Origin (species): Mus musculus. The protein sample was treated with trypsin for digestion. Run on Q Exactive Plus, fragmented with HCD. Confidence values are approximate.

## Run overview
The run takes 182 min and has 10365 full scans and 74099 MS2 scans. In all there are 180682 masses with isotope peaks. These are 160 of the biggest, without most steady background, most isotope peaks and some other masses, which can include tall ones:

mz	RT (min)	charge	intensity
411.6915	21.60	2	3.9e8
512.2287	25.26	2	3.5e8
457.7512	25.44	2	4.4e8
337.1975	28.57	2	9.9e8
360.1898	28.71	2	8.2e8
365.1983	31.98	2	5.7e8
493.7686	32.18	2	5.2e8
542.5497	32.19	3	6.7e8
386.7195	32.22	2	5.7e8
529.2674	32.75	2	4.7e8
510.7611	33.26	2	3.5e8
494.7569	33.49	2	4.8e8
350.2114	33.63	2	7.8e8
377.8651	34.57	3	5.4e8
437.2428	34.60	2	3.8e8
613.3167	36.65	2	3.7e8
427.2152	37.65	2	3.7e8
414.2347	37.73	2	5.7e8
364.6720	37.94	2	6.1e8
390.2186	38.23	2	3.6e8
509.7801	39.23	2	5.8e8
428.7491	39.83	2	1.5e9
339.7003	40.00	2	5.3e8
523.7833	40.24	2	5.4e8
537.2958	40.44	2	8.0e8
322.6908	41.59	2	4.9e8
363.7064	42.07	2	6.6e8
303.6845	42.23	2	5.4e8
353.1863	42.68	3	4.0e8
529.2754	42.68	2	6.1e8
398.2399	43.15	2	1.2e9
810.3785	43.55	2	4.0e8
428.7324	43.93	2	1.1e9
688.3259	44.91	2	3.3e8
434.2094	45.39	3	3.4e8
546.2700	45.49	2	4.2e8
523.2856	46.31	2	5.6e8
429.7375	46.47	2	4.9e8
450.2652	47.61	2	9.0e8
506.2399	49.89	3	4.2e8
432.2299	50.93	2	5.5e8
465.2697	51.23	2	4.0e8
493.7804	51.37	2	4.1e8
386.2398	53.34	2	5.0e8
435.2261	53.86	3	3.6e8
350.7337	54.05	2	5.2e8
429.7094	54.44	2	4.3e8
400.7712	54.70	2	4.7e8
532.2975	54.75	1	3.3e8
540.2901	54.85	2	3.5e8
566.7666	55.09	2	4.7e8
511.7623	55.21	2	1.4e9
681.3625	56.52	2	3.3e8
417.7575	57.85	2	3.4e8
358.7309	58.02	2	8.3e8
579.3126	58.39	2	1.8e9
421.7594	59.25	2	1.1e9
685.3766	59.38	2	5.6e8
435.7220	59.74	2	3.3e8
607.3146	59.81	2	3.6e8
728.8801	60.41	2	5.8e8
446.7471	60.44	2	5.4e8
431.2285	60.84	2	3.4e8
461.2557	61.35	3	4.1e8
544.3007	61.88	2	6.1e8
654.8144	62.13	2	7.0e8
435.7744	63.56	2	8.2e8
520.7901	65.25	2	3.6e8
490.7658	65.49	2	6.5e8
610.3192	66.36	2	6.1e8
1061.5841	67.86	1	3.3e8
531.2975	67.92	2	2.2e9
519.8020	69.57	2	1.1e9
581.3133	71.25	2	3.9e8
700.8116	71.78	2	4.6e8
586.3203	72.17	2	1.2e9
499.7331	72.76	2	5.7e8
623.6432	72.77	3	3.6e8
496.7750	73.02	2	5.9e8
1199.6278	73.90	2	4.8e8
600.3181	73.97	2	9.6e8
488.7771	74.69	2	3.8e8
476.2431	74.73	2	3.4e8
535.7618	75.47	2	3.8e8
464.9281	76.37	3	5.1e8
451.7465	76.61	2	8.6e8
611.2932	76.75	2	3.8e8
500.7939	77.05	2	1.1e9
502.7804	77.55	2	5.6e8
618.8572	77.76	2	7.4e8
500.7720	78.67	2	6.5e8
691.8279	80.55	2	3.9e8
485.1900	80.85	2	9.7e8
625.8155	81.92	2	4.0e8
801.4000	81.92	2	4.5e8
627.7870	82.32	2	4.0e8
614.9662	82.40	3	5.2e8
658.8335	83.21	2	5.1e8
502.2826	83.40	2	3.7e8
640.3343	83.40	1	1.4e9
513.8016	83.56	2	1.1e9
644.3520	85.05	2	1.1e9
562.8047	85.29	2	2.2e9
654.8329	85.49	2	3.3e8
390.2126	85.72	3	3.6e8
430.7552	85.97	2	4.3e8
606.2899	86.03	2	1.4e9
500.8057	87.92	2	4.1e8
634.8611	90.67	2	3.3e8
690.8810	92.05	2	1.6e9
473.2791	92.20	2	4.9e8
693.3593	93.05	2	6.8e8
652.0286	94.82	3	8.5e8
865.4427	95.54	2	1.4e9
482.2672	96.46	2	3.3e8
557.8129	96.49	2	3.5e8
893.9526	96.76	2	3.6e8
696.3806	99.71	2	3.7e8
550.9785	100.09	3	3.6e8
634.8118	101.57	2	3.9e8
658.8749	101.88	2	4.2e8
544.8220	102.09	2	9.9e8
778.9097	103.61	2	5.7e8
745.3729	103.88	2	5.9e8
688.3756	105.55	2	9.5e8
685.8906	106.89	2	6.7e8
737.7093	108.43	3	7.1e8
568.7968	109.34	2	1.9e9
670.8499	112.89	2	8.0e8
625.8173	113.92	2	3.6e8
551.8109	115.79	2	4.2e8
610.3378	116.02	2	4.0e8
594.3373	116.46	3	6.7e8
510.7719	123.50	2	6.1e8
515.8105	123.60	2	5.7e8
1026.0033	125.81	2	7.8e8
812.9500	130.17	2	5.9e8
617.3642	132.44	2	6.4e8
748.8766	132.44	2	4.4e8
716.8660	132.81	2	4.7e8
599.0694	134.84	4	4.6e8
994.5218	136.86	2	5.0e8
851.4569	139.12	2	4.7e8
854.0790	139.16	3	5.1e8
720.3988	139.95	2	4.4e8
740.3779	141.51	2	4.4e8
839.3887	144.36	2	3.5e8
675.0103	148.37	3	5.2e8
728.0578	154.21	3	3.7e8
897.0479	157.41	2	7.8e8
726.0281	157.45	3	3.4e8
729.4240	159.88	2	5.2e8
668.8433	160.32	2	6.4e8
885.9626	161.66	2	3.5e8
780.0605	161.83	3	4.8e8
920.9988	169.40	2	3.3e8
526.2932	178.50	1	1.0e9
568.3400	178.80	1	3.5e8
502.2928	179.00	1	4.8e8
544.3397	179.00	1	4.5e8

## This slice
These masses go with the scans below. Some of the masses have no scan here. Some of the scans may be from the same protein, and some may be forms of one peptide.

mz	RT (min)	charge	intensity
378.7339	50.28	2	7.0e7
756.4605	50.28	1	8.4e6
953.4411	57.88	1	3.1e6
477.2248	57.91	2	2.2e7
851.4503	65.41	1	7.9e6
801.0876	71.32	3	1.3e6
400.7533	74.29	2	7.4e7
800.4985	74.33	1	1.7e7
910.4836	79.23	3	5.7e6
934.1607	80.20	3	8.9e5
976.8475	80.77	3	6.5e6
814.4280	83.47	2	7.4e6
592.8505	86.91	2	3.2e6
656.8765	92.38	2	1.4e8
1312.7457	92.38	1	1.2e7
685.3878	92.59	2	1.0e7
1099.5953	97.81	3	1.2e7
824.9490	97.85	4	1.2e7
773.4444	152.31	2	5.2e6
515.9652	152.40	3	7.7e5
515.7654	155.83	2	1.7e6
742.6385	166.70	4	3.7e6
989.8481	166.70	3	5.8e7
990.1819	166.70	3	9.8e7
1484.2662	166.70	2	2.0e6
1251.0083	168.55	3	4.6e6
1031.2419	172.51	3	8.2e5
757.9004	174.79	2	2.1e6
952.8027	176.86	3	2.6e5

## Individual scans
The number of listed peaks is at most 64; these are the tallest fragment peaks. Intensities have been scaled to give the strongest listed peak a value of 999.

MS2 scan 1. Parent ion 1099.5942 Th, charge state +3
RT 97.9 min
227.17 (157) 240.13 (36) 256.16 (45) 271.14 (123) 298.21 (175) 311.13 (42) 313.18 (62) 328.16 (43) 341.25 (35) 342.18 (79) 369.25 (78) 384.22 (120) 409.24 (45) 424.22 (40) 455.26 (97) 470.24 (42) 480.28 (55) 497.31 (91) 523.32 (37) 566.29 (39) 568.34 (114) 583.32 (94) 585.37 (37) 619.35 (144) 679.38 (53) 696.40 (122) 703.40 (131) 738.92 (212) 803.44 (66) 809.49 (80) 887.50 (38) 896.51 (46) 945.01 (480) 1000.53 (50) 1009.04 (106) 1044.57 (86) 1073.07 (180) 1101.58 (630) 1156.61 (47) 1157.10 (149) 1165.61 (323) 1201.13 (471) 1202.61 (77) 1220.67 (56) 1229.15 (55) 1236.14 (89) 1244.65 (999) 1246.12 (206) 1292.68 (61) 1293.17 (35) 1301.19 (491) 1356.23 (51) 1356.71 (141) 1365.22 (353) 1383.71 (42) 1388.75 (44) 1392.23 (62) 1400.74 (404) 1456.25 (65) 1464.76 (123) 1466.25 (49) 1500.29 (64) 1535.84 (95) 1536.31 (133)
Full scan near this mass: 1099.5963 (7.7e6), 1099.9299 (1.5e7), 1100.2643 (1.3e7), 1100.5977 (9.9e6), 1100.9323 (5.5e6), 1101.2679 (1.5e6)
Interpreted peaks: 887.50 = y8 | 619.35 = y11²⁺ | 703.40 = y13²⁺ | 738.92 = y14²⁺ | 803.44 = y15²⁺ | 945.01 = y18²⁺ | 1009.04 = y19²⁺ | 1044.57 = y20²⁺ | 1073.07 = y21²⁺ | 1101.58 = y22²⁺ | 1165.61 = y23²⁺ | 1201.13 = y24²⁺ | 1244.65 = y25²⁺ | 1301.19 = y26²⁺ | 1365.22 = y27²⁺ | 1400.74 = y28²⁺ | 1464.76 = y29²⁺ | 1500.29 = y30²⁺ | 227.17 = b2 | 298.21 = b3 | 369.25 = b4 | 497.31 = b5 | 568.34 = b6 | 696.40 = b7 | 809.49 = b8 | 896.51 = b9 | 1220.67 = y11-NH3 | 1388.75 = y13-NH3 | 1000.53 = y19-NH3²⁺ | 1156.61 = y23-H2O²⁺ | 1157.10 = y23-NH3²⁺ | 1236.14 = y25-NH3²⁺ | 1292.68 = y26-NH3²⁺ | 1356.23 = y27-H2O²⁺ | 1356.71 = y27-NH3²⁺ | 1392.23 = y28-NH3²⁺ | 1456.25 = y29-NH3²⁺ | 480.28 = b5-NH3 | 679.38 = b7-NH3 | 341.25 = a4 | 240.13 = APA internal | 256.16 = LAA internal | 271.14 = AAQ internal | 313.18 = AQL internal | 328.16 = QAQ internal | 342.18 = AAQA internal | 384.22 = LAAQ internal
Candidate peptides:
- ILAAQAQLSAQGGAQPSVEAPAPPRPTATQLTR (confident, 99%)
Source protein: Mitochondrial glutamate carrier 1 (Slc25a22, Q9D6M3)

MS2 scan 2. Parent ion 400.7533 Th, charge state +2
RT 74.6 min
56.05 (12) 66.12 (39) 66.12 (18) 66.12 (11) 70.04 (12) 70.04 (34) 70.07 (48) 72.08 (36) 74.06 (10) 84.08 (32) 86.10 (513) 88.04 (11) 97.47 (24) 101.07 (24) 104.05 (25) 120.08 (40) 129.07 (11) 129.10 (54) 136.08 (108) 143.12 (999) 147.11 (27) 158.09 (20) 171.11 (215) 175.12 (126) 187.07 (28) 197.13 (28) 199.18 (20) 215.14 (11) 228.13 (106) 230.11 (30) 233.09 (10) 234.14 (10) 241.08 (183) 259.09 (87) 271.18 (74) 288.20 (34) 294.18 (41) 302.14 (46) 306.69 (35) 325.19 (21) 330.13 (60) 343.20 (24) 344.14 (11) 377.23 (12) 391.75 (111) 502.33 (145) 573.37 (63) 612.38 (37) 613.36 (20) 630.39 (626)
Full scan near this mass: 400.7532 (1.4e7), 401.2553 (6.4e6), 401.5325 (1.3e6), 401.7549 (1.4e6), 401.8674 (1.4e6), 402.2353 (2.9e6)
Interpreted peaks: 175.12 = y1 | 288.20 = y2 | 502.33 = y4 | 573.37 = y5 | 630.39 = y6 | 171.11 = b2 | 228.13 = b3 | 158.09 = y1-NH3 | 271.18 = y2-NH3 | 612.38 = y6-H2O | 613.36 = y6-NH3 | 306.69 = y6-H2O²⁺ | 143.12 = a2 | 391.75 = precursor-H2O²⁺ | 101.07 = GA-CO internal | 129.07 = GA internal | 197.13 = TL-H2O internal | 215.14 = TL internal | 230.11 = GAT internal | 343.20 = LGAT internal | 74.06 = Imm-T | 86.10 = Imm-L/I
Candidate peptides:
- GLGATLLR (confident, 98%)
Source protein: Mitochondrial glutamate carrier 1 (Slc25a22, Q9D6M3) (or a close relative)

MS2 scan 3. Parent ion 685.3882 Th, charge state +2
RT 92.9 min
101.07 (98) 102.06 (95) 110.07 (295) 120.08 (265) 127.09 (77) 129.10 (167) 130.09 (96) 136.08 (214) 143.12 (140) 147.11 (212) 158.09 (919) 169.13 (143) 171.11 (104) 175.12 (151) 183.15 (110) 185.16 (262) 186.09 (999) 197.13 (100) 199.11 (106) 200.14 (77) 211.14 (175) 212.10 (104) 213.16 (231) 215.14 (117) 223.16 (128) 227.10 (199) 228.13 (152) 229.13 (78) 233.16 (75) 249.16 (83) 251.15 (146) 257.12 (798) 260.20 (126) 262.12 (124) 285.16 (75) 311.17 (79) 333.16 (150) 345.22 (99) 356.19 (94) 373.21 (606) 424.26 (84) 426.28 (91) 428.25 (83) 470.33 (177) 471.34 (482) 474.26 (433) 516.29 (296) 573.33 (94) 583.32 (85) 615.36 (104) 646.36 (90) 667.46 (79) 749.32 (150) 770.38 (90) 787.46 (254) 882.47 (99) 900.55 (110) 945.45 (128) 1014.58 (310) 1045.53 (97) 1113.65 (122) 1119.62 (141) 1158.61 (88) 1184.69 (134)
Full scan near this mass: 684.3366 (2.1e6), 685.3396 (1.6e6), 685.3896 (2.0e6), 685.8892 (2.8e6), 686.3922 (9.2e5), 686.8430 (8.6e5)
Interpreted peaks: 147.11 = y1 | 373.21 = y3 | 474.26 = y4 | 573.33 = y5 | 787.46 = y7 | 900.55 = y8 | 1014.58 = y9 | 1113.65 = y10 | 1184.69 = y11 | 186.09 = b2 | 257.12 = b3 | 356.19 = b4 | 583.32 = b6 | 129.10 = y1-H2O | 130.09 = y1-NH3 | 158.09 = a2 | 229.13 = a3 | 143.12 = AV-CO internal | 171.11 = AV internal | 185.16 = LV-CO internal | 197.13 = LT-H2O internal | 199.11 = TP internal | 200.14 = NL-CO internal | 213.16 = LV internal | 215.14 = LT internal | 227.10 = PE internal | 228.13 = NL internal | 285.16 = AVN internal | 428.25 = VNLT internal | 102.06 = Imm-E
Candidate peptides:
- [Carbamidomethyl]-GAAVNLTLVTPEK (leaning, 70%)
Source protein: Mitochondrial glutamate carrier 1 (Slc25a22, Q9D6M3) (or a close relative), if the peptide is right

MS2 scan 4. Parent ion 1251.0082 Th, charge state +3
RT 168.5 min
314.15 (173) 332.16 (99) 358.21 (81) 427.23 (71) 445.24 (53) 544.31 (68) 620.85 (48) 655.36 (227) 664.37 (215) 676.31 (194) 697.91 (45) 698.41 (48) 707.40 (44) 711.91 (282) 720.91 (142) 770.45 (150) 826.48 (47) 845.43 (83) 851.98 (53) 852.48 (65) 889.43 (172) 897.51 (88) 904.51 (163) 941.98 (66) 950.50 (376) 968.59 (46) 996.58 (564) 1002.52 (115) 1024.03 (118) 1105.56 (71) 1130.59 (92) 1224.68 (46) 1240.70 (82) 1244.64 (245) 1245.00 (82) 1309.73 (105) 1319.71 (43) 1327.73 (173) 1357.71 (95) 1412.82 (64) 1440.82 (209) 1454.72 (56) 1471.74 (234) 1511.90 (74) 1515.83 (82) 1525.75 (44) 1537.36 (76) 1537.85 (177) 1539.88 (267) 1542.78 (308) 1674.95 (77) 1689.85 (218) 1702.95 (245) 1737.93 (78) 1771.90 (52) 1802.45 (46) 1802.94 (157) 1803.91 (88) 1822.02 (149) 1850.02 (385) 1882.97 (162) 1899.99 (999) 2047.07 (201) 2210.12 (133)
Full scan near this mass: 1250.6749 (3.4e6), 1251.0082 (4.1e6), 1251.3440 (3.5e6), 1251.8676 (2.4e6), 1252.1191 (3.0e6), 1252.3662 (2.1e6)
Interpreted peaks: 676.31 = y6 | 889.43 = y8 | 1002.52 = y9 | 1357.71 = y12 | 1471.74 = y13 | 1542.78 = y14 | 1689.85 = y15 | 845.43 = y15²⁺ | 1802.94 = y16 | 1899.99 = y17 | 950.50 = y17²⁺ | 2047.07 = y18 | 1024.03 = y18²⁺ | 2210.12 = y19 | 1105.56 = y19²⁺ | 897.51 = b9 | 996.58 = b10 | 1240.70 = b12 | 620.85 = b12²⁺ | 1327.73 = b13 | 664.37 = b13²⁺ | 1440.82 = b14 | 720.91 = b14²⁺ | 1539.88 = b15 | 770.45 = b15²⁺ | 1702.95 = b16 | 851.98 = b16²⁺ | 1850.02 = b17 | 1537.36 = b28²⁺ | 1454.72 = y13-NH3 | 1525.75 = y14-NH3 | 1882.97 = y17-NH3 | 941.98 = y17-NH3²⁺ | 1309.73 = b13-H2O | 655.36 = b13-H2O²⁺ | 711.91 = b14-H2O²⁺ | 968.59 = a10 | 1412.82 = a14 | 1511.90 = a15 | 1674.95 = a16 | 1822.02 = a17 | 314.15 = PFS-H2O internal | 332.16 = PFS internal | 358.21 = FPL internal | 445.24 = PFSI internal | 544.31 = PFSIV internal | 852.48 = b16²⁺ iso1 | 1537.85 = b28²⁺ iso1
Candidate peptides:
- GLGATLLRDVPFSIVYFPLFANLNQLGRPSSEEK selected as M+2 (confident, 99%)
Source protein: Mitochondrial glutamate carrier 1 (Slc25a22, Q9D6M3)

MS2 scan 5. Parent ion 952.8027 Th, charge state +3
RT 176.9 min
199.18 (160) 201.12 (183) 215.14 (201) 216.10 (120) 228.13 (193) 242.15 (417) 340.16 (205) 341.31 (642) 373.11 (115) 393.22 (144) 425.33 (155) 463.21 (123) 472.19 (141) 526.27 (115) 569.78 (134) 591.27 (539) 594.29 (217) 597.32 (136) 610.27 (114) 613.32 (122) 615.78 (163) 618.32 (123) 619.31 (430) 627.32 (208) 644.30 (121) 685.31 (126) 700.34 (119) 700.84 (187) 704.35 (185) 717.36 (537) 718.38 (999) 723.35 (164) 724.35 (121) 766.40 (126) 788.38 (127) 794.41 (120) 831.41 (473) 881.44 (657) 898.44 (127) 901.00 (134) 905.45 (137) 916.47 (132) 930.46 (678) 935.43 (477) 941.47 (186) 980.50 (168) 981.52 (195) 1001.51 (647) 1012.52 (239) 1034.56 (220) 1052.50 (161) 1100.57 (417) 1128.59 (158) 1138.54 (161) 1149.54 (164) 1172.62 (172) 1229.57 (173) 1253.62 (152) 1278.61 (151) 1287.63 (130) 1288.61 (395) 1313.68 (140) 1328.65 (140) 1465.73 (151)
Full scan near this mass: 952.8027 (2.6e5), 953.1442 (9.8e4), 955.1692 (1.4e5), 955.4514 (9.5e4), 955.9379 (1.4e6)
Interpreted peaks: 717.36 = y6 | 831.41 = y7 | 930.46 = y8 | 1001.51 = y9 | 1100.57 = y10 | 1313.68 = y13 | 594.29 = b5 | 941.47 = b8 | 1012.52 = b9 | 1229.57 = b11 | 1328.65 = b12 | 700.34 = y6-NH3 | 613.32 = y12-NH3²⁺ | 216.10 = AGS internal | 228.13 = VAG internal | 242.15 = LAG internal | 472.19 = PC[Carbamidomethyl]DV internal
Candidate peptides:
- SPFYVSFLAGC[Carbamidomethyl]VAGSAAAVAVNPC[Carbamidomethyl]DVVK (fairly confident, 90%)
Source protein: Mitochondrial glutamate carrier 1 (Slc25a22, Q9D6M3)

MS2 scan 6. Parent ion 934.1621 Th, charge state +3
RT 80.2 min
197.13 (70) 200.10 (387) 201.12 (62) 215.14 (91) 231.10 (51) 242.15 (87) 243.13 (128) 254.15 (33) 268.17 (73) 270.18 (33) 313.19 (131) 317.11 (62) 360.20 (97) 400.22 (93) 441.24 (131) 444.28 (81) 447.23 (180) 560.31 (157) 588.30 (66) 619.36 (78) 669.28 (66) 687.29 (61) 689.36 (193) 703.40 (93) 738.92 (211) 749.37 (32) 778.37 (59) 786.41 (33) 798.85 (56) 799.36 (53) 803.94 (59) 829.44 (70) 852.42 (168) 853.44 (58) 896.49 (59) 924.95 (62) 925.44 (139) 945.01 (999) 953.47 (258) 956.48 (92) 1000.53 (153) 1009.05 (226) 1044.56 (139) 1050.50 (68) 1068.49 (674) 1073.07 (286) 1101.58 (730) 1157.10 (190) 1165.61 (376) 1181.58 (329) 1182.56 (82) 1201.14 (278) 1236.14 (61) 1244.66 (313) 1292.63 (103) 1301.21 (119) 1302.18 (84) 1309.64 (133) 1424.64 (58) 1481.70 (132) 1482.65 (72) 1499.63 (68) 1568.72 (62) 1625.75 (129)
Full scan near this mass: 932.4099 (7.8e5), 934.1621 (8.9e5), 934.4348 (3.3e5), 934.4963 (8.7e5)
Compared with scan 1, this peptide measures about 496.30 Da lighter. Recurring here: scan 1's y19²⁺, y20²⁺, y21²⁺, y22²⁺, y23²⁺, y24²⁺, y25²⁺ and y26²⁺. Shifted by that mass: that scan's b7 to 200.10 (b2 here), b8 to 313.19 (b3 here), b9 to 400.22 (b4 here).
Interpreted peaks: 619.36 = y11²⁺ | 703.40 = y13²⁺ | 738.92 = y14²⁺ | 896.49 = y17²⁺ | 945.01 = y18²⁺ | 1009.05 = y19²⁺ | 1044.56 = y20²⁺ | 1073.07 = y21²⁺ | 1101.58 = y22²⁺ | 1165.61 = y23²⁺ | 1201.14 = y24²⁺ | 1244.66 = y25²⁺ | 1301.21 = y26²⁺ | 200.10 = b2 | 313.19 = b3 | 400.22 = b4 | 1000.53 = y19-NH3²⁺ | 1157.10 = y23-NH3²⁺ | 1236.14 = y25-NH3²⁺ | 197.13 = LT-H2O internal | 201.12 = LS internal | 215.14 = LT internal | 242.15 = QL internal
Candidate peptides:
- AQLSAQGGAQPSVEAPAPPRPTATQLTR (fairly confident, 90%)
Source protein: Mitochondrial glutamate carrier 1 (Slc25a22, Q9D6M3)

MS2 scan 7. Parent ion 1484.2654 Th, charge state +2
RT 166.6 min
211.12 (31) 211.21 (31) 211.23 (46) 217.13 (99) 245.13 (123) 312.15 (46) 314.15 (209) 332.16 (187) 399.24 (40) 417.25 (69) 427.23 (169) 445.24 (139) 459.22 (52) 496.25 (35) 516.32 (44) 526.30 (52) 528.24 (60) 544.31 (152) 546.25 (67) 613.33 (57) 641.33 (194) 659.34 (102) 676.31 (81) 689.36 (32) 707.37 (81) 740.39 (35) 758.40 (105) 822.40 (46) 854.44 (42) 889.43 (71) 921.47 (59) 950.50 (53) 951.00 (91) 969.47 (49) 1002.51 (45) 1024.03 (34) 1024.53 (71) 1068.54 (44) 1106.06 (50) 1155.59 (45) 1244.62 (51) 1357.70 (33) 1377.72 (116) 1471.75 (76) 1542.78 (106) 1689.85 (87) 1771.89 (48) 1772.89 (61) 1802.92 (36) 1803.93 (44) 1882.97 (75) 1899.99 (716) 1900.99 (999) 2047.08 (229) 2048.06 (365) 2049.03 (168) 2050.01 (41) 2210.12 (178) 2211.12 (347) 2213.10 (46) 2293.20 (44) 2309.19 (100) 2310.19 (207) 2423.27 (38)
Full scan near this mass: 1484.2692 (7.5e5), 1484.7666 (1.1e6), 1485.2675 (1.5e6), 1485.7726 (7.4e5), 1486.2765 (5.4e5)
Interpreted peaks: 676.31 = y6 | 889.43 = y8 | 1002.51 = y9 | 1244.62 = y11 | 1357.70 = y12 | 1471.75 = y13 | 1542.78 = y14 | 1689.85 = y15 | 1802.92 = y16 | 1899.99 = y17 | 950.50 = y17²⁺ | 1024.03 = y18²⁺ | 2210.12 = y19 | 2309.19 = y20 | 312.15 = b3 | 459.22 = b4 | 546.25 = b5 | 659.34 = b6 | 758.40 = b7 | 921.47 = b8 | 1068.54 = b9 | 1882.97 = y17-NH3 | 528.24 = b5-H2O | 641.33 = b6-H2O | 740.39 = b7-H2O | 314.15 = PFS-H2O internal | 332.16 = PFS internal | 445.24 = PFSI internal | 544.31 = PFSIV internal | 707.37 = PFSIVY internal | 951.00 = y17²⁺ iso1 | 1024.53 = y18²⁺ iso1 | 1803.93 = y16 iso1 | 1900.99 = y17 iso1 | 2211.12 = y19 iso1 | 2310.19 = y20 iso1
Candidate peptides:
- DVPFSIVYFPLFANLNQLGRPSSEEK (confident, 99%)
Source protein: Mitochondrial glutamate carrier 1 (Slc25a22, Q9D6M3)

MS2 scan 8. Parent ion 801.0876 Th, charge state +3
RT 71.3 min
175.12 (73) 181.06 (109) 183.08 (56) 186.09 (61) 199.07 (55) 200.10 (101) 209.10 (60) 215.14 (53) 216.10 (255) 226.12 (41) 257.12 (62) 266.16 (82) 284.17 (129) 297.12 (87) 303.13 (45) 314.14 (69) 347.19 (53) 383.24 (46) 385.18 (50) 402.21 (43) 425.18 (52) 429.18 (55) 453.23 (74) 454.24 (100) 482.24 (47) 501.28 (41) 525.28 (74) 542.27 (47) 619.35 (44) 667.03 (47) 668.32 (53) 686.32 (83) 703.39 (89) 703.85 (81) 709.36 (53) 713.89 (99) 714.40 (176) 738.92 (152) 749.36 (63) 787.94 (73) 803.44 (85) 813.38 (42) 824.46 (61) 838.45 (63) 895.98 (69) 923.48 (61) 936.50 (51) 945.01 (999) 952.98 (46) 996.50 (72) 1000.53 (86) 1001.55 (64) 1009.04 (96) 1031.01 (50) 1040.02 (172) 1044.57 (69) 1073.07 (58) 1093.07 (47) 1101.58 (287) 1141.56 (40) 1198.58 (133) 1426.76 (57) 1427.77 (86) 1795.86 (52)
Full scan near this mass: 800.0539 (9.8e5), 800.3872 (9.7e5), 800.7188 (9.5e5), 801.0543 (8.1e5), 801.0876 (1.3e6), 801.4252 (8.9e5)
Compared with scan 6, this peptide measures about 399.22 Da lighter. The peaks in common include scan 6's y11²⁺, y13²⁺, y14²⁺, y18²⁺, y19²⁺, y20²⁺, y21²⁺ and y22²⁺.
Interpreted peaks: 175.12 = y1 | 619.35 = y11²⁺ | 703.39 = y13²⁺ | 738.92 = y14²⁺ | 803.44 = y15²⁺ | 945.01 = y18²⁺ | 1009.04 = y19²⁺ | 1044.57 = y20²⁺ | 1073.07 = y21²⁺ | 1101.58 = y22²⁺ | 200.10 = b2 | 257.12 = b3 | 314.14 = b4 | 385.18 = b5 | 936.50 = y18-NH3²⁺ | 1000.53 = y19-NH3²⁺ | 1093.07 = y22-NH3²⁺ | 183.08 = b2-NH3 | 297.12 = b4-NH3 | 186.09 = QG internal | 215.14 = LT internal | 226.12 = QP internal
Candidate peptides:
- AQGGAQPSVEAPAPPRPTATQLTR (fairly confident, 90%)
Source protein: Mitochondrial glutamate carrier 1 (Slc25a22, Q9D6M3)

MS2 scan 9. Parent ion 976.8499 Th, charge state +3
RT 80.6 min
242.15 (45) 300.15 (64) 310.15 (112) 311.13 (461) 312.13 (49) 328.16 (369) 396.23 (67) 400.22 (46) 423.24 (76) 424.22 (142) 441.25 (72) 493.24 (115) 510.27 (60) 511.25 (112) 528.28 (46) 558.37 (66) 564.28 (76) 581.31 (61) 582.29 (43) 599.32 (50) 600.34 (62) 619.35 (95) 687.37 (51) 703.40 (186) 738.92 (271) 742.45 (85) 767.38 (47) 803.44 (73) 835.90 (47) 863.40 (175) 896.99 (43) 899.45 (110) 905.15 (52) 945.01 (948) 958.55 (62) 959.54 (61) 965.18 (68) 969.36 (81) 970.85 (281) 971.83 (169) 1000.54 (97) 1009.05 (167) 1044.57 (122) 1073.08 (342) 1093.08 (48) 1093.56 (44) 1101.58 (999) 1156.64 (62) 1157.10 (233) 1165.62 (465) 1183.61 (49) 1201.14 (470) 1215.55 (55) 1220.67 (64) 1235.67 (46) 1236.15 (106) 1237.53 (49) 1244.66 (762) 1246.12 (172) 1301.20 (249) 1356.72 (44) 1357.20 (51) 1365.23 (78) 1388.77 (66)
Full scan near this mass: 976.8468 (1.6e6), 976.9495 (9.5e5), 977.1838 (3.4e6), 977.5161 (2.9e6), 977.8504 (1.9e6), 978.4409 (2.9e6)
Compared with scan 6, this peptide measures about 128.06 Da heavier. Recurring here: scan 6's y19²⁺, y20²⁺, y21²⁺, y22²⁺, y23²⁺, y24²⁺, y25²⁺ and y26²⁺. Moved by the same mass: scan 6's b2 to 328.16 (b3 here), b3 to 441.25 (b4 here), b4 to 528.28 (b5 here).
Interpreted peaks: 619.35 = y11²⁺ | 703.40 = y13²⁺ | 738.92 = y14²⁺ | 803.44 = y15²⁺ | 945.01 = y18²⁺ | 1009.05 = y19²⁺ | 1044.57 = y20²⁺ | 1073.08 = y21²⁺ | 1101.58 = y22²⁺ | 1165.62 = y23²⁺ | 1201.14 = y24²⁺ | 1244.66 = y25²⁺ | 1301.20 = y26²⁺ | 1365.23 = y27²⁺ | 328.16 = b3 | 441.25 = b4 | 528.28 = b5 | 599.32 = b6 | 1220.67 = y11-NH3 | 1388.77 = y13-NH3 | 1000.54 = y19-NH3²⁺ | 1093.08 = y22-NH3²⁺ | 1157.10 = y23-NH3²⁺ | 1236.15 = y25-NH3²⁺ | 1356.72 = y27-NH3²⁺ | 310.15 = b3-H2O | 311.13 = b3-NH3 | 423.24 = b4-H2O | 424.22 = b4-NH3 | 510.27 = b5-H2O | 511.25 = b5-NH3 | 581.31 = b6-H2O | 582.29 = b6-NH3 | 767.38 = b8-NH3 | 970.85 = precursor-H2O³⁺ | 242.15 = QL internal | 300.15 = VEA internal | 400.22 = AQLS internal
Candidate peptides:
- QAQLSAQGGAQPSVEAPAPPRPTATQLTR (confident, 99%)
Source protein: Mitochondrial glutamate carrier 1 (Slc25a22, Q9D6M3)

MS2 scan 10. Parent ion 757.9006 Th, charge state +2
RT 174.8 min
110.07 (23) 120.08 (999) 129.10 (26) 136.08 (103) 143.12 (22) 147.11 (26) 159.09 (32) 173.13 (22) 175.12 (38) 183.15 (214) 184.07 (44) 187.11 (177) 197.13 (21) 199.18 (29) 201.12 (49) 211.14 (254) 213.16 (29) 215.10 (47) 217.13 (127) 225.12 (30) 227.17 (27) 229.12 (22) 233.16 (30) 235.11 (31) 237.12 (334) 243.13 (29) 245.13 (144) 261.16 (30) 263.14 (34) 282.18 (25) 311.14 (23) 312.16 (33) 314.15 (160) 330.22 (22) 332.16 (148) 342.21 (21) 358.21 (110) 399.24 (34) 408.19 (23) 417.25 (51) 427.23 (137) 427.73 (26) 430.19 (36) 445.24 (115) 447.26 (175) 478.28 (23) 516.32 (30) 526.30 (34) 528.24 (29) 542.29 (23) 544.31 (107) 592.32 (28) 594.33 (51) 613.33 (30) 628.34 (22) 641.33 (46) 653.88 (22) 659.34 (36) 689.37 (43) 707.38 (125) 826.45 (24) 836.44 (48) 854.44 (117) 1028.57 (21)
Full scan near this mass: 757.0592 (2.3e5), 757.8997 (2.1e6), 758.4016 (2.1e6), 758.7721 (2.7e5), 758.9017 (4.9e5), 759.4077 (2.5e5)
Relative to scan 7, this peptide measures about 1452.73 Da lighter. Recurring here: that scan's b3 and b6. Moved by the same mass: scan 7's y15 to 237.12 (y2 here), y17 to 447.26 (y4 here).
Interpreted peaks: 237.12 = y2 | 447.26 = y4 | 594.33 = y5 | 215.10 = b2 | 312.16 = b3 | 659.34 = b6 | 528.24 = b5-H2O | 641.33 = b6-H2O | 187.11 = a2 | 173.13 = SI-CO internal | 183.15 = PL-CO internal | 197.13 = VP internal | 201.12 = SI internal | 211.14 = PL internal | 213.16 = IV internal | 217.13 = PF-CO internal | 233.16 = LF-CO internal | 235.11 = FS internal | 245.13 = PF internal | 261.16 = LF internal | 263.14 = VY internal | 311.14 = YF internal | 314.15 = PFS-H2O internal | 332.16 = PFS internal | 358.21 = FPL internal | 408.19 = YFP internal | 445.24 = PFSI internal | 544.31 = PFSIV internal | 707.38 = PFSIVY internal | 120.08 = Imm-F | 136.08 = Imm-Y
Candidate peptides:
- DVPFSIVYFPLFA (confident, 99%)
Source protein: Mitochondrial glutamate carrier 1 (Slc25a22, Q9D6M3)

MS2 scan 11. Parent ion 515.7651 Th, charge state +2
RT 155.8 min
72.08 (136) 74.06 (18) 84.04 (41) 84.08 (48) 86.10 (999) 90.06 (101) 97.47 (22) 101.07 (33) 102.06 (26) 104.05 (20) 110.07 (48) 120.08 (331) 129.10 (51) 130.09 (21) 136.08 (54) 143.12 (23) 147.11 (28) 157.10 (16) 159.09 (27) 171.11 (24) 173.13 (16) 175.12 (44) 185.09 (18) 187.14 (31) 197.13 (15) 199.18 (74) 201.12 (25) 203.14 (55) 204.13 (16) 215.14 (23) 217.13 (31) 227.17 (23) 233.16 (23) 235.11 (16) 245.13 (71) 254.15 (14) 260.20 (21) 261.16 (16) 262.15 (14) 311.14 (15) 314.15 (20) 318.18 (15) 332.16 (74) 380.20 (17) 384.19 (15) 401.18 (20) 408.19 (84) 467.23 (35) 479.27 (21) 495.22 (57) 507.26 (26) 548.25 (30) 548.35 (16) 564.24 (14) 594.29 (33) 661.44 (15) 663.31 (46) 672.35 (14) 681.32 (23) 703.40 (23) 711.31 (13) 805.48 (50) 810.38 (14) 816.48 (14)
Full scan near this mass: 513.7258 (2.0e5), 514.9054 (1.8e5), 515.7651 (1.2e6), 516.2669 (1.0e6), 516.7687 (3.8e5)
Interpreted peaks: 90.06 = y1 | 203.14 = y2 | 185.09 = b2 | 332.16 = b3 | 495.22 = b4 | 594.29 = b5 | 681.32 = b6 | 314.15 = b3-H2O | 663.31 = b6-H2O | 810.38 = b7-H2O | 157.10 = a2 | 467.23 = a4 | 217.13 = PF-CO internal | 233.16 = FL-CO internal | 235.11 = SF internal | 245.13 = PF internal | 261.16 = FL internal | 311.14 = FY internal | 408.19 = PFY internal | 507.26 = PFYV internal | 72.08 = Imm-V | 86.10 = Imm-L/I | 120.08 = Imm-F | 136.08 = Imm-Y
Candidate peptides:
- SPFYVSFLA (confident, 99%)
Source protein: Mitochondrial glutamate carrier 1 (Slc25a22, Q9D6M3)

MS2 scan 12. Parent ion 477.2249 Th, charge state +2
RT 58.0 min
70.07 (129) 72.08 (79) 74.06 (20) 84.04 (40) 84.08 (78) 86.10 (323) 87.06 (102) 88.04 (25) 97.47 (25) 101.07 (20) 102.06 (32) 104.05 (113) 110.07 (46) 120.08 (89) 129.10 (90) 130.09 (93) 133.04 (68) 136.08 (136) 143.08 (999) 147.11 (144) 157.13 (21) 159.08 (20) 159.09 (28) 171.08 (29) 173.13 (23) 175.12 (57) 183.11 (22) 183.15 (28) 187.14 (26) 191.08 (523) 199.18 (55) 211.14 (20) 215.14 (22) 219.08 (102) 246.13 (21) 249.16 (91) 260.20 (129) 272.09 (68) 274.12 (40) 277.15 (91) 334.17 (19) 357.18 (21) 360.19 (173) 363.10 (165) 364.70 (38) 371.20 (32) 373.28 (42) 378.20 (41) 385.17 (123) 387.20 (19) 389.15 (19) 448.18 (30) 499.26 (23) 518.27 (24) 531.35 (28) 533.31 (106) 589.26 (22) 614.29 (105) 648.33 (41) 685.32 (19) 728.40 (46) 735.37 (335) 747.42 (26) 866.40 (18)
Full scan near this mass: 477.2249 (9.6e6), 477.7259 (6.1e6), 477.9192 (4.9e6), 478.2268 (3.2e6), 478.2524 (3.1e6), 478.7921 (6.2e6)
Interpreted peaks: 147.11 = y1 | 260.20 = y2 | 373.28 = y3 | 533.31 = y4 | 648.33 = y5 | 735.37 = y6 | 866.40 = y7 | 219.08 = b2 | 129.10 = y1-H2O | 130.09 = y1-NH3 | 191.08 = a2 | 363.10 = SDC[Carbamidomethyl] internal | 387.20 = C[Carbamidomethyl]LI internal | 389.15 = DC[Carbamidomethyl]L internal | 84.08 = Imm-K-NH3 | 86.10 = Imm-L/I | 88.04 = Imm-D | 104.05 = Imm-M | 133.04 = Imm-C(cam)
Candidate peptides:
- SMSDC[Carbamidomethyl]LIK (confident, 99%)
Source protein: Mitochondrial glutamate carrier 1 (Slc25a22, Q9D6M3)

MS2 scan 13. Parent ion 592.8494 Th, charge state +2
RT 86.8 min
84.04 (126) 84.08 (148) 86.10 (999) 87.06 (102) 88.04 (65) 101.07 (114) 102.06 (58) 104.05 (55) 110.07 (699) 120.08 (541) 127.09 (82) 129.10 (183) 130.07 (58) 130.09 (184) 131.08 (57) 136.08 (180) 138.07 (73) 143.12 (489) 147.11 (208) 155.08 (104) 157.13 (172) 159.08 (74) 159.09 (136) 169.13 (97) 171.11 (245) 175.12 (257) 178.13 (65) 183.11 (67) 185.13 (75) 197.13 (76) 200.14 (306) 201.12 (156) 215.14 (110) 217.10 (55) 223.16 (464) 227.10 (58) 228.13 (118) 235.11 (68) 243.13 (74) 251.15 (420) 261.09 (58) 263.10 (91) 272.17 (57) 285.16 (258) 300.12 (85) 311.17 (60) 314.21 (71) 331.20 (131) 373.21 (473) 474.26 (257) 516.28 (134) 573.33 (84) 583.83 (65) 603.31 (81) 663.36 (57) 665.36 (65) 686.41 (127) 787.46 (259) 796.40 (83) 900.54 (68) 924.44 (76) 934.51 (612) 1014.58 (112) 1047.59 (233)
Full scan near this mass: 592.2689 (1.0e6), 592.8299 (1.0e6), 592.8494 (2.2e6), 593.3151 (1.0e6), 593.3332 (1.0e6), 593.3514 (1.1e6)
Interpreted peaks: 147.11 = y1 | 373.21 = y3 | 474.26 = y4 | 573.33 = y5 | 686.41 = y6 | 787.46 = y7 | 900.54 = y8 | 1014.58 = y9 | 171.11 = b2 | 285.16 = b3 | 129.10 = y1-H2O | 130.09 = y1-NH3 | 143.12 = a2 | 314.21 = TLV internal | 84.04 = Imm-E-H2O | 84.08 = Imm-K-NH3 | 86.10 = Imm-L/I | 87.06 = Imm-N | 102.06 = Imm-E
Candidate peptides:
- AVNLTLVTPEK (confident, 99%)
Source protein: Mitochondrial glutamate carrier 1 (Slc25a22, Q9D6M3) (or a close relative)

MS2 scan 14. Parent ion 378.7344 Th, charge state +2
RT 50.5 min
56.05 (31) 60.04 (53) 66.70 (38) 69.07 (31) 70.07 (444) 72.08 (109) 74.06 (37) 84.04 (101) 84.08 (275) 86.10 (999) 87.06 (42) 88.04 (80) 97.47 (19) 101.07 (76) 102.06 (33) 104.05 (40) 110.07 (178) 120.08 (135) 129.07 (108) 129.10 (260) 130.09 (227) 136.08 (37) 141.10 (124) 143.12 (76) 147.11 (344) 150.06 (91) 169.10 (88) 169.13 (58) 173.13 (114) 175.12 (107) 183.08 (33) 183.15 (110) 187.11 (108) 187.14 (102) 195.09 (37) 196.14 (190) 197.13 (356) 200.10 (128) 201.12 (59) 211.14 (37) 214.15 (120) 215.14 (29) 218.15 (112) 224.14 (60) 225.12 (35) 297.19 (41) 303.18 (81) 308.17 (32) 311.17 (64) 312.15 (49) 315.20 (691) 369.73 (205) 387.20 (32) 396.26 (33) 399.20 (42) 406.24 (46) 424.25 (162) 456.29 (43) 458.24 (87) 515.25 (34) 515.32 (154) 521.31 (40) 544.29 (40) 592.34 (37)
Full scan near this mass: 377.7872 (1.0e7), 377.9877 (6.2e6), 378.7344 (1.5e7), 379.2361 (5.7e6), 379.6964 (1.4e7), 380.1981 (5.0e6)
Interpreted peaks: 147.11 = y1 | 218.15 = y2 | 315.20 = y3 | 515.32 = y5 | 129.10 = y1-H2O | 130.09 = y1-NH3 | 201.12 = y2-NH3 | 297.19 = y3-H2O | 224.14 = b2-H2O | 225.12 = b2-NH3 | 311.17 = b3-H2O | 312.15 = b3-NH3 | 424.25 = b4-H2O | 521.31 = b5-H2O | 592.34 = b6-H2O | 101.07 = a1 | 214.15 = a2 | 369.73 = precursor-H2O²⁺ | 141.10 = PA-CO internal | 169.10 = PA internal | 183.15 = LP-CO internal | 211.14 = LP internal | 60.04 = Imm-S | 70.07 = Imm-P | 84.04 = Imm-Q-NH3 | 84.08 = Imm-K-NH3 | 86.10 = Imm-L/I
Candidate peptides:
- QISLPAK (fairly confident, 95%)
Source protein: Mitochondrial glutamate carrier 1 (Slc25a22, Q9D6M3)

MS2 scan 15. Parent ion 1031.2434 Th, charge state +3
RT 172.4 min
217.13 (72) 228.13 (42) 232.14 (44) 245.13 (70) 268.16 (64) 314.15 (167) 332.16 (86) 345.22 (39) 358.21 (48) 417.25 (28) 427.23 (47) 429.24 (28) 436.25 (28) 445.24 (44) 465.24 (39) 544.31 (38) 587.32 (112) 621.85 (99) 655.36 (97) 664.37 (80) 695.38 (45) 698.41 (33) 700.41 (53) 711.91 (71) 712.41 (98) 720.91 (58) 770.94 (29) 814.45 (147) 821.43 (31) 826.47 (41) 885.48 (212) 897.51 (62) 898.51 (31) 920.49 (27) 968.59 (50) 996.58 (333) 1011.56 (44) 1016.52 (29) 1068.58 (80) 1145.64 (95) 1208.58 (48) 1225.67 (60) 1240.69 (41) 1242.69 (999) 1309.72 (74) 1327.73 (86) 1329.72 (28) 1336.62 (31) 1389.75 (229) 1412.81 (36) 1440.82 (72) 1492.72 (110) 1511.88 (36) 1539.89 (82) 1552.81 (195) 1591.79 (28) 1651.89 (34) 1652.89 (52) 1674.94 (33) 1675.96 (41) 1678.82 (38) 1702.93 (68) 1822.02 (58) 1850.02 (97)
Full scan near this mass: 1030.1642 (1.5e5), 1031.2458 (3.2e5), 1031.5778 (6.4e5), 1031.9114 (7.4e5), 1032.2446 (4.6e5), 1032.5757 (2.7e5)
Interpreted peaks: 232.14 = y2 | 345.22 = y3 | 587.32 = y5 | 700.41 = y6 | 814.45 = y7 | 885.48 = y8 | 1145.64 = y10 | 1242.69 = y11 | 621.85 = y11²⁺ | 1389.75 = y12 | 695.38 = y12²⁺ | 1552.81 = y13 | 1651.89 = y14 | 228.13 = b3 | 897.51 = b9 | 996.58 = b10 | 1240.69 = b12 | 1327.73 = b13 | 664.37 = b13²⁺ | 1440.82 = b14 | 720.91 = b14²⁺ | 1539.89 = b15 | 1702.93 = b16 | 1850.02 = b17 | 1225.67 = y11-NH3 | 1309.72 = b13-H2O | 655.36 = b13-H2O²⁺ | 711.91 = b14-H2O²⁺ | 1412.81 = a14 | 1511.88 = a15 | 1822.02 = a17 | 217.13 = PF-CO internal | 245.13 = PF internal | 314.15 = PFS-H2O internal | 332.16 = PFS internal | 358.21 = FPL internal | 429.24 = PLFA internal | 445.24 = PFSI internal | 544.31 = PFSIV internal | 712.41 = b14-H2O²⁺ iso1 | 1652.89 = y14 iso1
Candidate peptides:
- GLGATLLRDVPFSIVYFPLFANLNQLGR (confident, 99%)
Source protein: Mitochondrial glutamate carrier 1 (Slc25a22, Q9D6M3)

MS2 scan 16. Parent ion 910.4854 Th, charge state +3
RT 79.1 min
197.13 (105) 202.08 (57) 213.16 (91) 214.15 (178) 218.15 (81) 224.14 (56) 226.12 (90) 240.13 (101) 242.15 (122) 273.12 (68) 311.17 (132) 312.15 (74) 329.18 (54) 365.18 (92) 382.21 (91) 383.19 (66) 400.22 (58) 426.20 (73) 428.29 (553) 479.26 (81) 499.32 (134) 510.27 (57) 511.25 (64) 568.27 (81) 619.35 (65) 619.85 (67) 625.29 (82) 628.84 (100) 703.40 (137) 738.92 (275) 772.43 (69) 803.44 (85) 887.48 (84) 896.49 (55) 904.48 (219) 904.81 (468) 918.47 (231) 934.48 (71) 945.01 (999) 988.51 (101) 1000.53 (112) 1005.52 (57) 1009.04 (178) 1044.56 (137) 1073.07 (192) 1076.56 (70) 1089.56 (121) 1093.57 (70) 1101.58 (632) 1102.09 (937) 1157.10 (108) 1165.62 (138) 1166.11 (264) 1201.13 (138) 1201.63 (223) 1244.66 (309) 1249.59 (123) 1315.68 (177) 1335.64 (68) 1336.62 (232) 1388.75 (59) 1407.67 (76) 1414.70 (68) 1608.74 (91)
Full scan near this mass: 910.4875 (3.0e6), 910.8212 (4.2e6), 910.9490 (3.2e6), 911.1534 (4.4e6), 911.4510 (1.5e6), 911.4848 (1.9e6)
Against scan 6, the neutral mass is about 71.03 Da lighter. The peaks in common include scan 6's y18²⁺, y19²⁺, y20²⁺, y21²⁺, y22²⁺, y23²⁺, y24²⁺ and y25²⁺. Shifted by that mass: that scan's b3 to 242.15 (b2 here), b4 to 329.18 (b3 here).
Interpreted peaks: 619.35 = y11²⁺ | 703.40 = y13²⁺ | 738.92 = y14²⁺ | 803.44 = y15²⁺ | 896.49 = y17²⁺ | 945.01 = y18²⁺ | 1009.04 = y19²⁺ | 1044.56 = y20²⁺ | 1073.07 = y21²⁺ | 1101.58 = y22²⁺ | 1165.62 = y23²⁺ | 1201.13 = y24²⁺ | 1244.66 = y25²⁺ | 242.15 = b2 | 329.18 = b3 | 400.22 = b4 | 772.43 = y7-H2O | 1388.75 = y13-NH3 | 887.48 = y17-H2O²⁺ | 1000.53 = y19-NH3²⁺ | 1157.10 = y23-NH3²⁺ | 224.14 = b2-H2O | 311.17 = b3-H2O | 312.15 = b3-NH3 | 382.21 = b4-H2O | 383.19 = b4-NH3 | 510.27 = b5-H2O | 511.25 = b5-NH3 | 568.27 = b6-NH3 | 625.29 = b7-NH3 | 214.15 = a2 | 904.48 = precursor-H2O³⁺ | 904.81 = precursor-NH3³⁺ | 226.12 = QP internal | 240.13 = APA internal | 619.85 = y11²⁺ iso1 | 1102.09 = y22²⁺ iso1 | 1166.11 = y23²⁺ iso1 | 1201.63 = y24²⁺ iso1
Candidate peptides:
- QLSAQGGAQPSVEAPAPPRPTATQLTR (confident, 99%)
Source protein: Mitochondrial glutamate carrier 1 (Slc25a22, Q9D6M3)

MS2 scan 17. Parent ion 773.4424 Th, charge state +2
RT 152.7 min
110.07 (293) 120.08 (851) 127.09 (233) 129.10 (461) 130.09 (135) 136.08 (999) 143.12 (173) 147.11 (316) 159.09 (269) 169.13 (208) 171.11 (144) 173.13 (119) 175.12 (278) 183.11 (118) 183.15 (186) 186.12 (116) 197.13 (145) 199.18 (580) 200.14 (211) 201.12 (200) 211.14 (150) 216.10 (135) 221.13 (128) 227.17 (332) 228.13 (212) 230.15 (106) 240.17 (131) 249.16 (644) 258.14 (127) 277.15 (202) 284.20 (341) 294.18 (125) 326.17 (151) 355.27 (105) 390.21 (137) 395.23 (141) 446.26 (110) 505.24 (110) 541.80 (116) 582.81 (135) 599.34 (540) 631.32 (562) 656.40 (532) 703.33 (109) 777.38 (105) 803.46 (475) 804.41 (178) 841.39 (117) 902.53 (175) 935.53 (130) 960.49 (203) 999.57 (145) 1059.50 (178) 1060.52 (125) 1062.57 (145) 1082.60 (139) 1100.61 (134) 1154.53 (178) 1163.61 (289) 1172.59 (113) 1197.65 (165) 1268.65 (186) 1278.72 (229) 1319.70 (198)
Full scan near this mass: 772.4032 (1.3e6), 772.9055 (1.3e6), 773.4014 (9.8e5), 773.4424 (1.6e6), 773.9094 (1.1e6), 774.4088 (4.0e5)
Interpreted peaks: 147.11 = y1 | 446.26 = y4 | 656.40 = y6 | 803.46 = y7 | 902.53 = y8 | 1062.57 = y9 | 1163.61 = y10 | 1319.70 = y12 | 227.17 = b2 | 284.20 = b3 | 1100.61 = b10 | 129.10 = y1-H2O | 130.09 = y1-NH3 | 200.14 = y2-H2O | 201.12 = y2-NH3 | 1082.60 = b10-H2O | 199.18 = a2 | 326.17 = PID internal | 120.08 = Imm-F
Candidate peptides:
- LIGVTC[Carbamidomethyl]VFPIDLAK (confident, 99%)
Source protein: Mitochondrial glutamate carrier 1 (Slc25a22, Q9D6M3)

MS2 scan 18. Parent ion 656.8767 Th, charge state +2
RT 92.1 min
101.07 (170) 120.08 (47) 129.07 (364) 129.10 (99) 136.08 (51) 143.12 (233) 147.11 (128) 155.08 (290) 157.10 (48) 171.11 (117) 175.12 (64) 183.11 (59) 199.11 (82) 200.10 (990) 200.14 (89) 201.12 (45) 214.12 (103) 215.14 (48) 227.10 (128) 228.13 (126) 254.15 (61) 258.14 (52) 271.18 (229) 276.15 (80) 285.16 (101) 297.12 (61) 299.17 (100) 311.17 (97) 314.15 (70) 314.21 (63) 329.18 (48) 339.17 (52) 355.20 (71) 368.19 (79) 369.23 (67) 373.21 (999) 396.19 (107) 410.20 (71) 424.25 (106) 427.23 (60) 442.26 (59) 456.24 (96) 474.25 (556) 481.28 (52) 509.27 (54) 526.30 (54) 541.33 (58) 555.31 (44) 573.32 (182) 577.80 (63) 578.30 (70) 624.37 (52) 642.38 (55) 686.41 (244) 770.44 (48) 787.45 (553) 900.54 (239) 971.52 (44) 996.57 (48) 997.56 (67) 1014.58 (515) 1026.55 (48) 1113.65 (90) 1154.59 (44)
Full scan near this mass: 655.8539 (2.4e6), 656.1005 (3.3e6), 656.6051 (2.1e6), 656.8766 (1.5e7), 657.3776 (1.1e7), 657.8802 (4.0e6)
Relative to scan 13, the neutral mass is about 128.05 Da heavier. The peaks in common include scan 13's y1, y3, y4, y5, y6, y7, y8 and y9. Moved by the same mass: scan 13's b2 to 299.17 (b4 here).
Interpreted peaks: 147.11 = y1 | 276.15 = y2 | 373.21 = y3 | 474.25 = y4 | 573.32 = y5 | 686.41 = y6 | 787.45 = y7 | 900.54 = y8 | 1014.58 = y9 | 1113.65 = y10 | 129.07 = b2 | 200.10 = b3 | 299.17 = b4 | 526.30 = b6 | 129.10 = y1-H2O | 258.14 = y2-H2O | 355.20 = y3-H2O | 456.24 = y4-H2O | 555.31 = y5-H2O | 442.26 = y8-NH3²⁺ | 996.57 = y9-H2O | 997.56 = y9-NH3 | 396.19 = b5-NH3 | 509.27 = b6-NH3 | 101.07 = a2 | 271.18 = a4 | 143.12 = AV-CO internal | 171.11 = AV internal | 183.11 = VT-H2O internal | 199.11 = TP internal | 200.14 = NL-CO internal | 201.12 = VT internal | 214.12 = VN internal | 215.14 = LT internal | 227.10 = PE internal | 228.13 = NL internal | 285.16 = AVN internal | 311.17 = NLT-H2O internal | 314.21 = TLV internal | 329.18 = NLT internal
Candidate peptides:
- GAAVNLTLVTPEK (confident, 99%)
Source protein: Mitochondrial glutamate carrier 1 (Slc25a22, Q9D6M3) (or a close relative)

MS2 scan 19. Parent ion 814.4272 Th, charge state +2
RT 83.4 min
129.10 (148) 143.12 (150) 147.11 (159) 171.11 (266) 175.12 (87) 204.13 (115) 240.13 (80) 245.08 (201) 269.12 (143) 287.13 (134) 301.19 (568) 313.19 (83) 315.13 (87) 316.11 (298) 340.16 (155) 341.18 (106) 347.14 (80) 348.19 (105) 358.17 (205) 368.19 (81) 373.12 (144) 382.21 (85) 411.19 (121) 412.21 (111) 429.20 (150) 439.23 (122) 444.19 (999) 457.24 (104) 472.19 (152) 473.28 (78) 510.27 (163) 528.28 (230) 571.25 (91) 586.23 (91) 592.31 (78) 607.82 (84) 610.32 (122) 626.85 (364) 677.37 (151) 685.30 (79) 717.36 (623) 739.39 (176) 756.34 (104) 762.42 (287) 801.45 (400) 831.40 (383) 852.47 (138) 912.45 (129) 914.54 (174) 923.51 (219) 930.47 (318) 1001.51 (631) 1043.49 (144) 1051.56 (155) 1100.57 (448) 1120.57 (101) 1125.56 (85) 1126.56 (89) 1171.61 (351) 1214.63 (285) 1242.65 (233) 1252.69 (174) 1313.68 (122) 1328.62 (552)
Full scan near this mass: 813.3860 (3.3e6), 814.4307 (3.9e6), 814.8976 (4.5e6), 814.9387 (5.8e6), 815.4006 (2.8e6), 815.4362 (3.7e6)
Against scan 5, this peptide measures about 1228.55 Da lighter. Recurring here: scan 5's y6, y7, y8, y9, y10 and y13.
Interpreted peaks: 147.11 = y1 | 717.36 = y6 | 831.40 = y7 | 930.47 = y8 | 1001.51 = y9 | 1100.57 = y10 | 1171.61 = y11 | 1242.65 = y12 | 1313.68 = y13 | 171.11 = b2 | 457.24 = b6 | 528.28 = b7 | 129.10 = y1-H2O | 368.19 = b5-H2O | 439.23 = b6-H2O | 510.27 = b7-H2O | 143.12 = a2 | 287.13 = AGSA internal | 313.19 = AAAV internal | 373.12 = PC[Carbamidomethyl]D internal | 382.21 = AVNP internal | 472.19 = PC[Carbamidomethyl]DV internal | 571.25 = PC[Carbamidomethyl]DVV internal
Candidate peptides:
- VAGSAAAVAVNPC[Carbamidomethyl]DVVK (confident, 99%)
Source protein: Mitochondrial glutamate carrier 1 (Slc25a22, Q9D6M3)

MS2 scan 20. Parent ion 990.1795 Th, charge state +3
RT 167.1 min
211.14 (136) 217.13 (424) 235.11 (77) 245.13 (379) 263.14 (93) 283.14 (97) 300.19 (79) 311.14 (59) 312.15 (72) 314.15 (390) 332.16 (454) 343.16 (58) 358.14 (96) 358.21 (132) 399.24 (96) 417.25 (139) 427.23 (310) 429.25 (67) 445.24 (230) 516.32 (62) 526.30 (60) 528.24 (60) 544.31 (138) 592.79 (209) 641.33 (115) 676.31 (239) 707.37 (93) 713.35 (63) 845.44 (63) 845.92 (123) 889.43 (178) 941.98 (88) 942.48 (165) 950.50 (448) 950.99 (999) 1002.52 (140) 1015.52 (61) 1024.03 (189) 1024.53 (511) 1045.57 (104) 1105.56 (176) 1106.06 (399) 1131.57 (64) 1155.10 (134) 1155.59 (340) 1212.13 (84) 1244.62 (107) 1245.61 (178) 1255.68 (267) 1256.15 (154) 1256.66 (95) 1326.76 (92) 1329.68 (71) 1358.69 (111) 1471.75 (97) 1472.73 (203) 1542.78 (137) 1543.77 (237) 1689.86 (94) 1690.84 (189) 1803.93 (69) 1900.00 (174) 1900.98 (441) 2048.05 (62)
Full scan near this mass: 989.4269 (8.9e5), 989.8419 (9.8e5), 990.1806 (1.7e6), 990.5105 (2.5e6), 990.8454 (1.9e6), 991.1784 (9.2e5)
Compared with scan 7, this peptide measures about 1.00 Da heavier. Shared peaks include scan 7's b3, y6, y8 and y9. Moved by the same mass: that scan's y11 to 1245.61, y12 to 1358.69, y13 to 1472.73, y14 to 1543.77, y15 to 1690.84.
Interpreted peaks: 676.31 = y6 | 889.43 = y8 | 1002.52 = y9 | 1131.57 = y10 | 1245.61 = y11 | 1358.69 = y12 | 1472.73 = y13 | 1543.77 = y14 | 1690.84 = y15 | 845.92 = y15²⁺ | 1803.93 = y16 | 1900.98 = y17 | 950.99 = y17²⁺ | 2048.05 = y18 | 1024.53 = y18²⁺ | 1106.06 = y19²⁺ | 1155.59 = y20²⁺ | 1212.13 = y21²⁺ | 312.15 = b3 | 941.98 = y17-H2O²⁺ | 942.48 = y17-NH3²⁺ | 1015.52 = y18-H2O²⁺ | 528.24 = b5-H2O | 641.33 = b6-H2O | 211.14 = PL internal | 217.13 = PF-CO internal | 235.11 = FS internal | 245.13 = PF internal | 263.14 = VY internal | 283.14 = YF-CO internal | 300.19 = SIV internal | 311.14 = YF internal | 314.15 = PFS-H2O internal | 332.16 = PFS internal | 358.21 = FPL internal | 429.25 = PLFA internal | 445.24 = PFSI internal | 544.31 = PFSIV internal | 707.37 = PFSIVY internal
Candidate peptides:
- DVPFSIVYFPLFANLNQ[Deamidated]LGRPSSEEK (fairly confident, 85%)
- DVPFSIVYFPLFANLN[Deamidated]QLGRPSSEEK (doubtful, 10%)
The doubt is over which residue is modified.
Source protein: Mitochondrial glutamate carrier 1 (Slc25a22, Q9D6M3)

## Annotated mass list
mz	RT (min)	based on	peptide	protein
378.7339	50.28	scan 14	QISLPAK	Slc25a22
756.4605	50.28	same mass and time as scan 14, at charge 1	QISLPAK	Slc25a22
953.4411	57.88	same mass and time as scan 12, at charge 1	SMSDC[Carbamidomethyl]LIK	Slc25a22
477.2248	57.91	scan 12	SMSDC[Carbamidomethyl]LIK	Slc25a22
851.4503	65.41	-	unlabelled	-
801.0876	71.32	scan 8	AQGGAQPSVEAPAPPRPTATQLTR	Slc25a22
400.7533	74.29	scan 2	GLGATLLR	Slc25a22 (or a close relative)
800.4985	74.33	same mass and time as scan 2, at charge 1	GLGATLLR	Slc25a22 (or a close relative)
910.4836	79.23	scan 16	QLSAQGGAQPSVEAPAPPRPTATQLTR	Slc25a22
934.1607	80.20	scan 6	AQLSAQGGAQPSVEAPAPPRPTATQLTR	Slc25a22
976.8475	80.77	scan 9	QAQLSAQGGAQPSVEAPAPPRPTATQLTR	Slc25a22
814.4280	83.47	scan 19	VAGSAAAVAVNPC[Carbamidomethyl]DVVK	Slc25a22
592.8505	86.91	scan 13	AVNLTLVTPEK	Slc25a22 (or a close relative)
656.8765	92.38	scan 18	GAAVNLTLVTPEK	Slc25a22 (or a close relative)
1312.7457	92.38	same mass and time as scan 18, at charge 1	GAAVNLTLVTPEK	Slc25a22 (or a close relative)
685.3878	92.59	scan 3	[Carbamidomethyl]-GAAVNLTLVTPEK (uncertain)	Slc25a22 (or a close relative), if the peptide is right
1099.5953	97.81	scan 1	ILAAQAQLSAQGGAQPSVEAPAPPRPTATQLTR	Slc25a22
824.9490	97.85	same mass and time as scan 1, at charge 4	ILAAQAQLSAQGGAQPSVEAPAPPRPTATQLTR	Slc25a22
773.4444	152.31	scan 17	LIGVTC[Carbamidomethyl]VFPIDLAK	Slc25a22
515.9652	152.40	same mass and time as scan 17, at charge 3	LIGVTC[Carbamidomethyl]VFPIDLAK	Slc25a22
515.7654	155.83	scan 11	SPFYVSFLA	Slc25a22
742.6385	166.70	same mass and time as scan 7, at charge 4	DVPFSIVYFPLFANLNQLGRPSSEEK	Slc25a22
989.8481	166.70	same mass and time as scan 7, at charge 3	DVPFSIVYFPLFANLNQLGRPSSEEK	Slc25a22
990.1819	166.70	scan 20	DVPFSIVYFPLFANLNQ[Deamidated]LGRPSSEEK (site uncertain)	Slc25a22
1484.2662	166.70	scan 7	DVPFSIVYFPLFANLNQLGRPSSEEK	Slc25a22
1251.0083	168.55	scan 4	GLGATLLRDVPFSIVYFPLFANLNQLGRPSSEEK selected as M+2	Slc25a22
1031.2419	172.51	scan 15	GLGATLLRDVPFSIVYFPLFANLNQLGR	Slc25a22
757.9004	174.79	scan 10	DVPFSIVYFPLFA	Slc25a22
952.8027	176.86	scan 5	SPFYVSFLAGC[Carbamidomethyl]VAGSAAAVAVNPC[Carbamidomethyl]DVVK	Slc25a22

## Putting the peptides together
- Scans 1, 2, 4, 5, 6, 7, 8, 9, 10, 11, 12, 13, 14, 15, 16, 17, 18, 19 and 20: 18 peptides of Mitochondrial glutamate carrier 1 (Slc25a22, Q9D6M3). These scans cover residues 5-11, 20-33, 48-55, 68-80, 143-175 and 189-250 of its 323 residues. 3 of the peptides could also come from a close relative. Scan 3 may belong here too.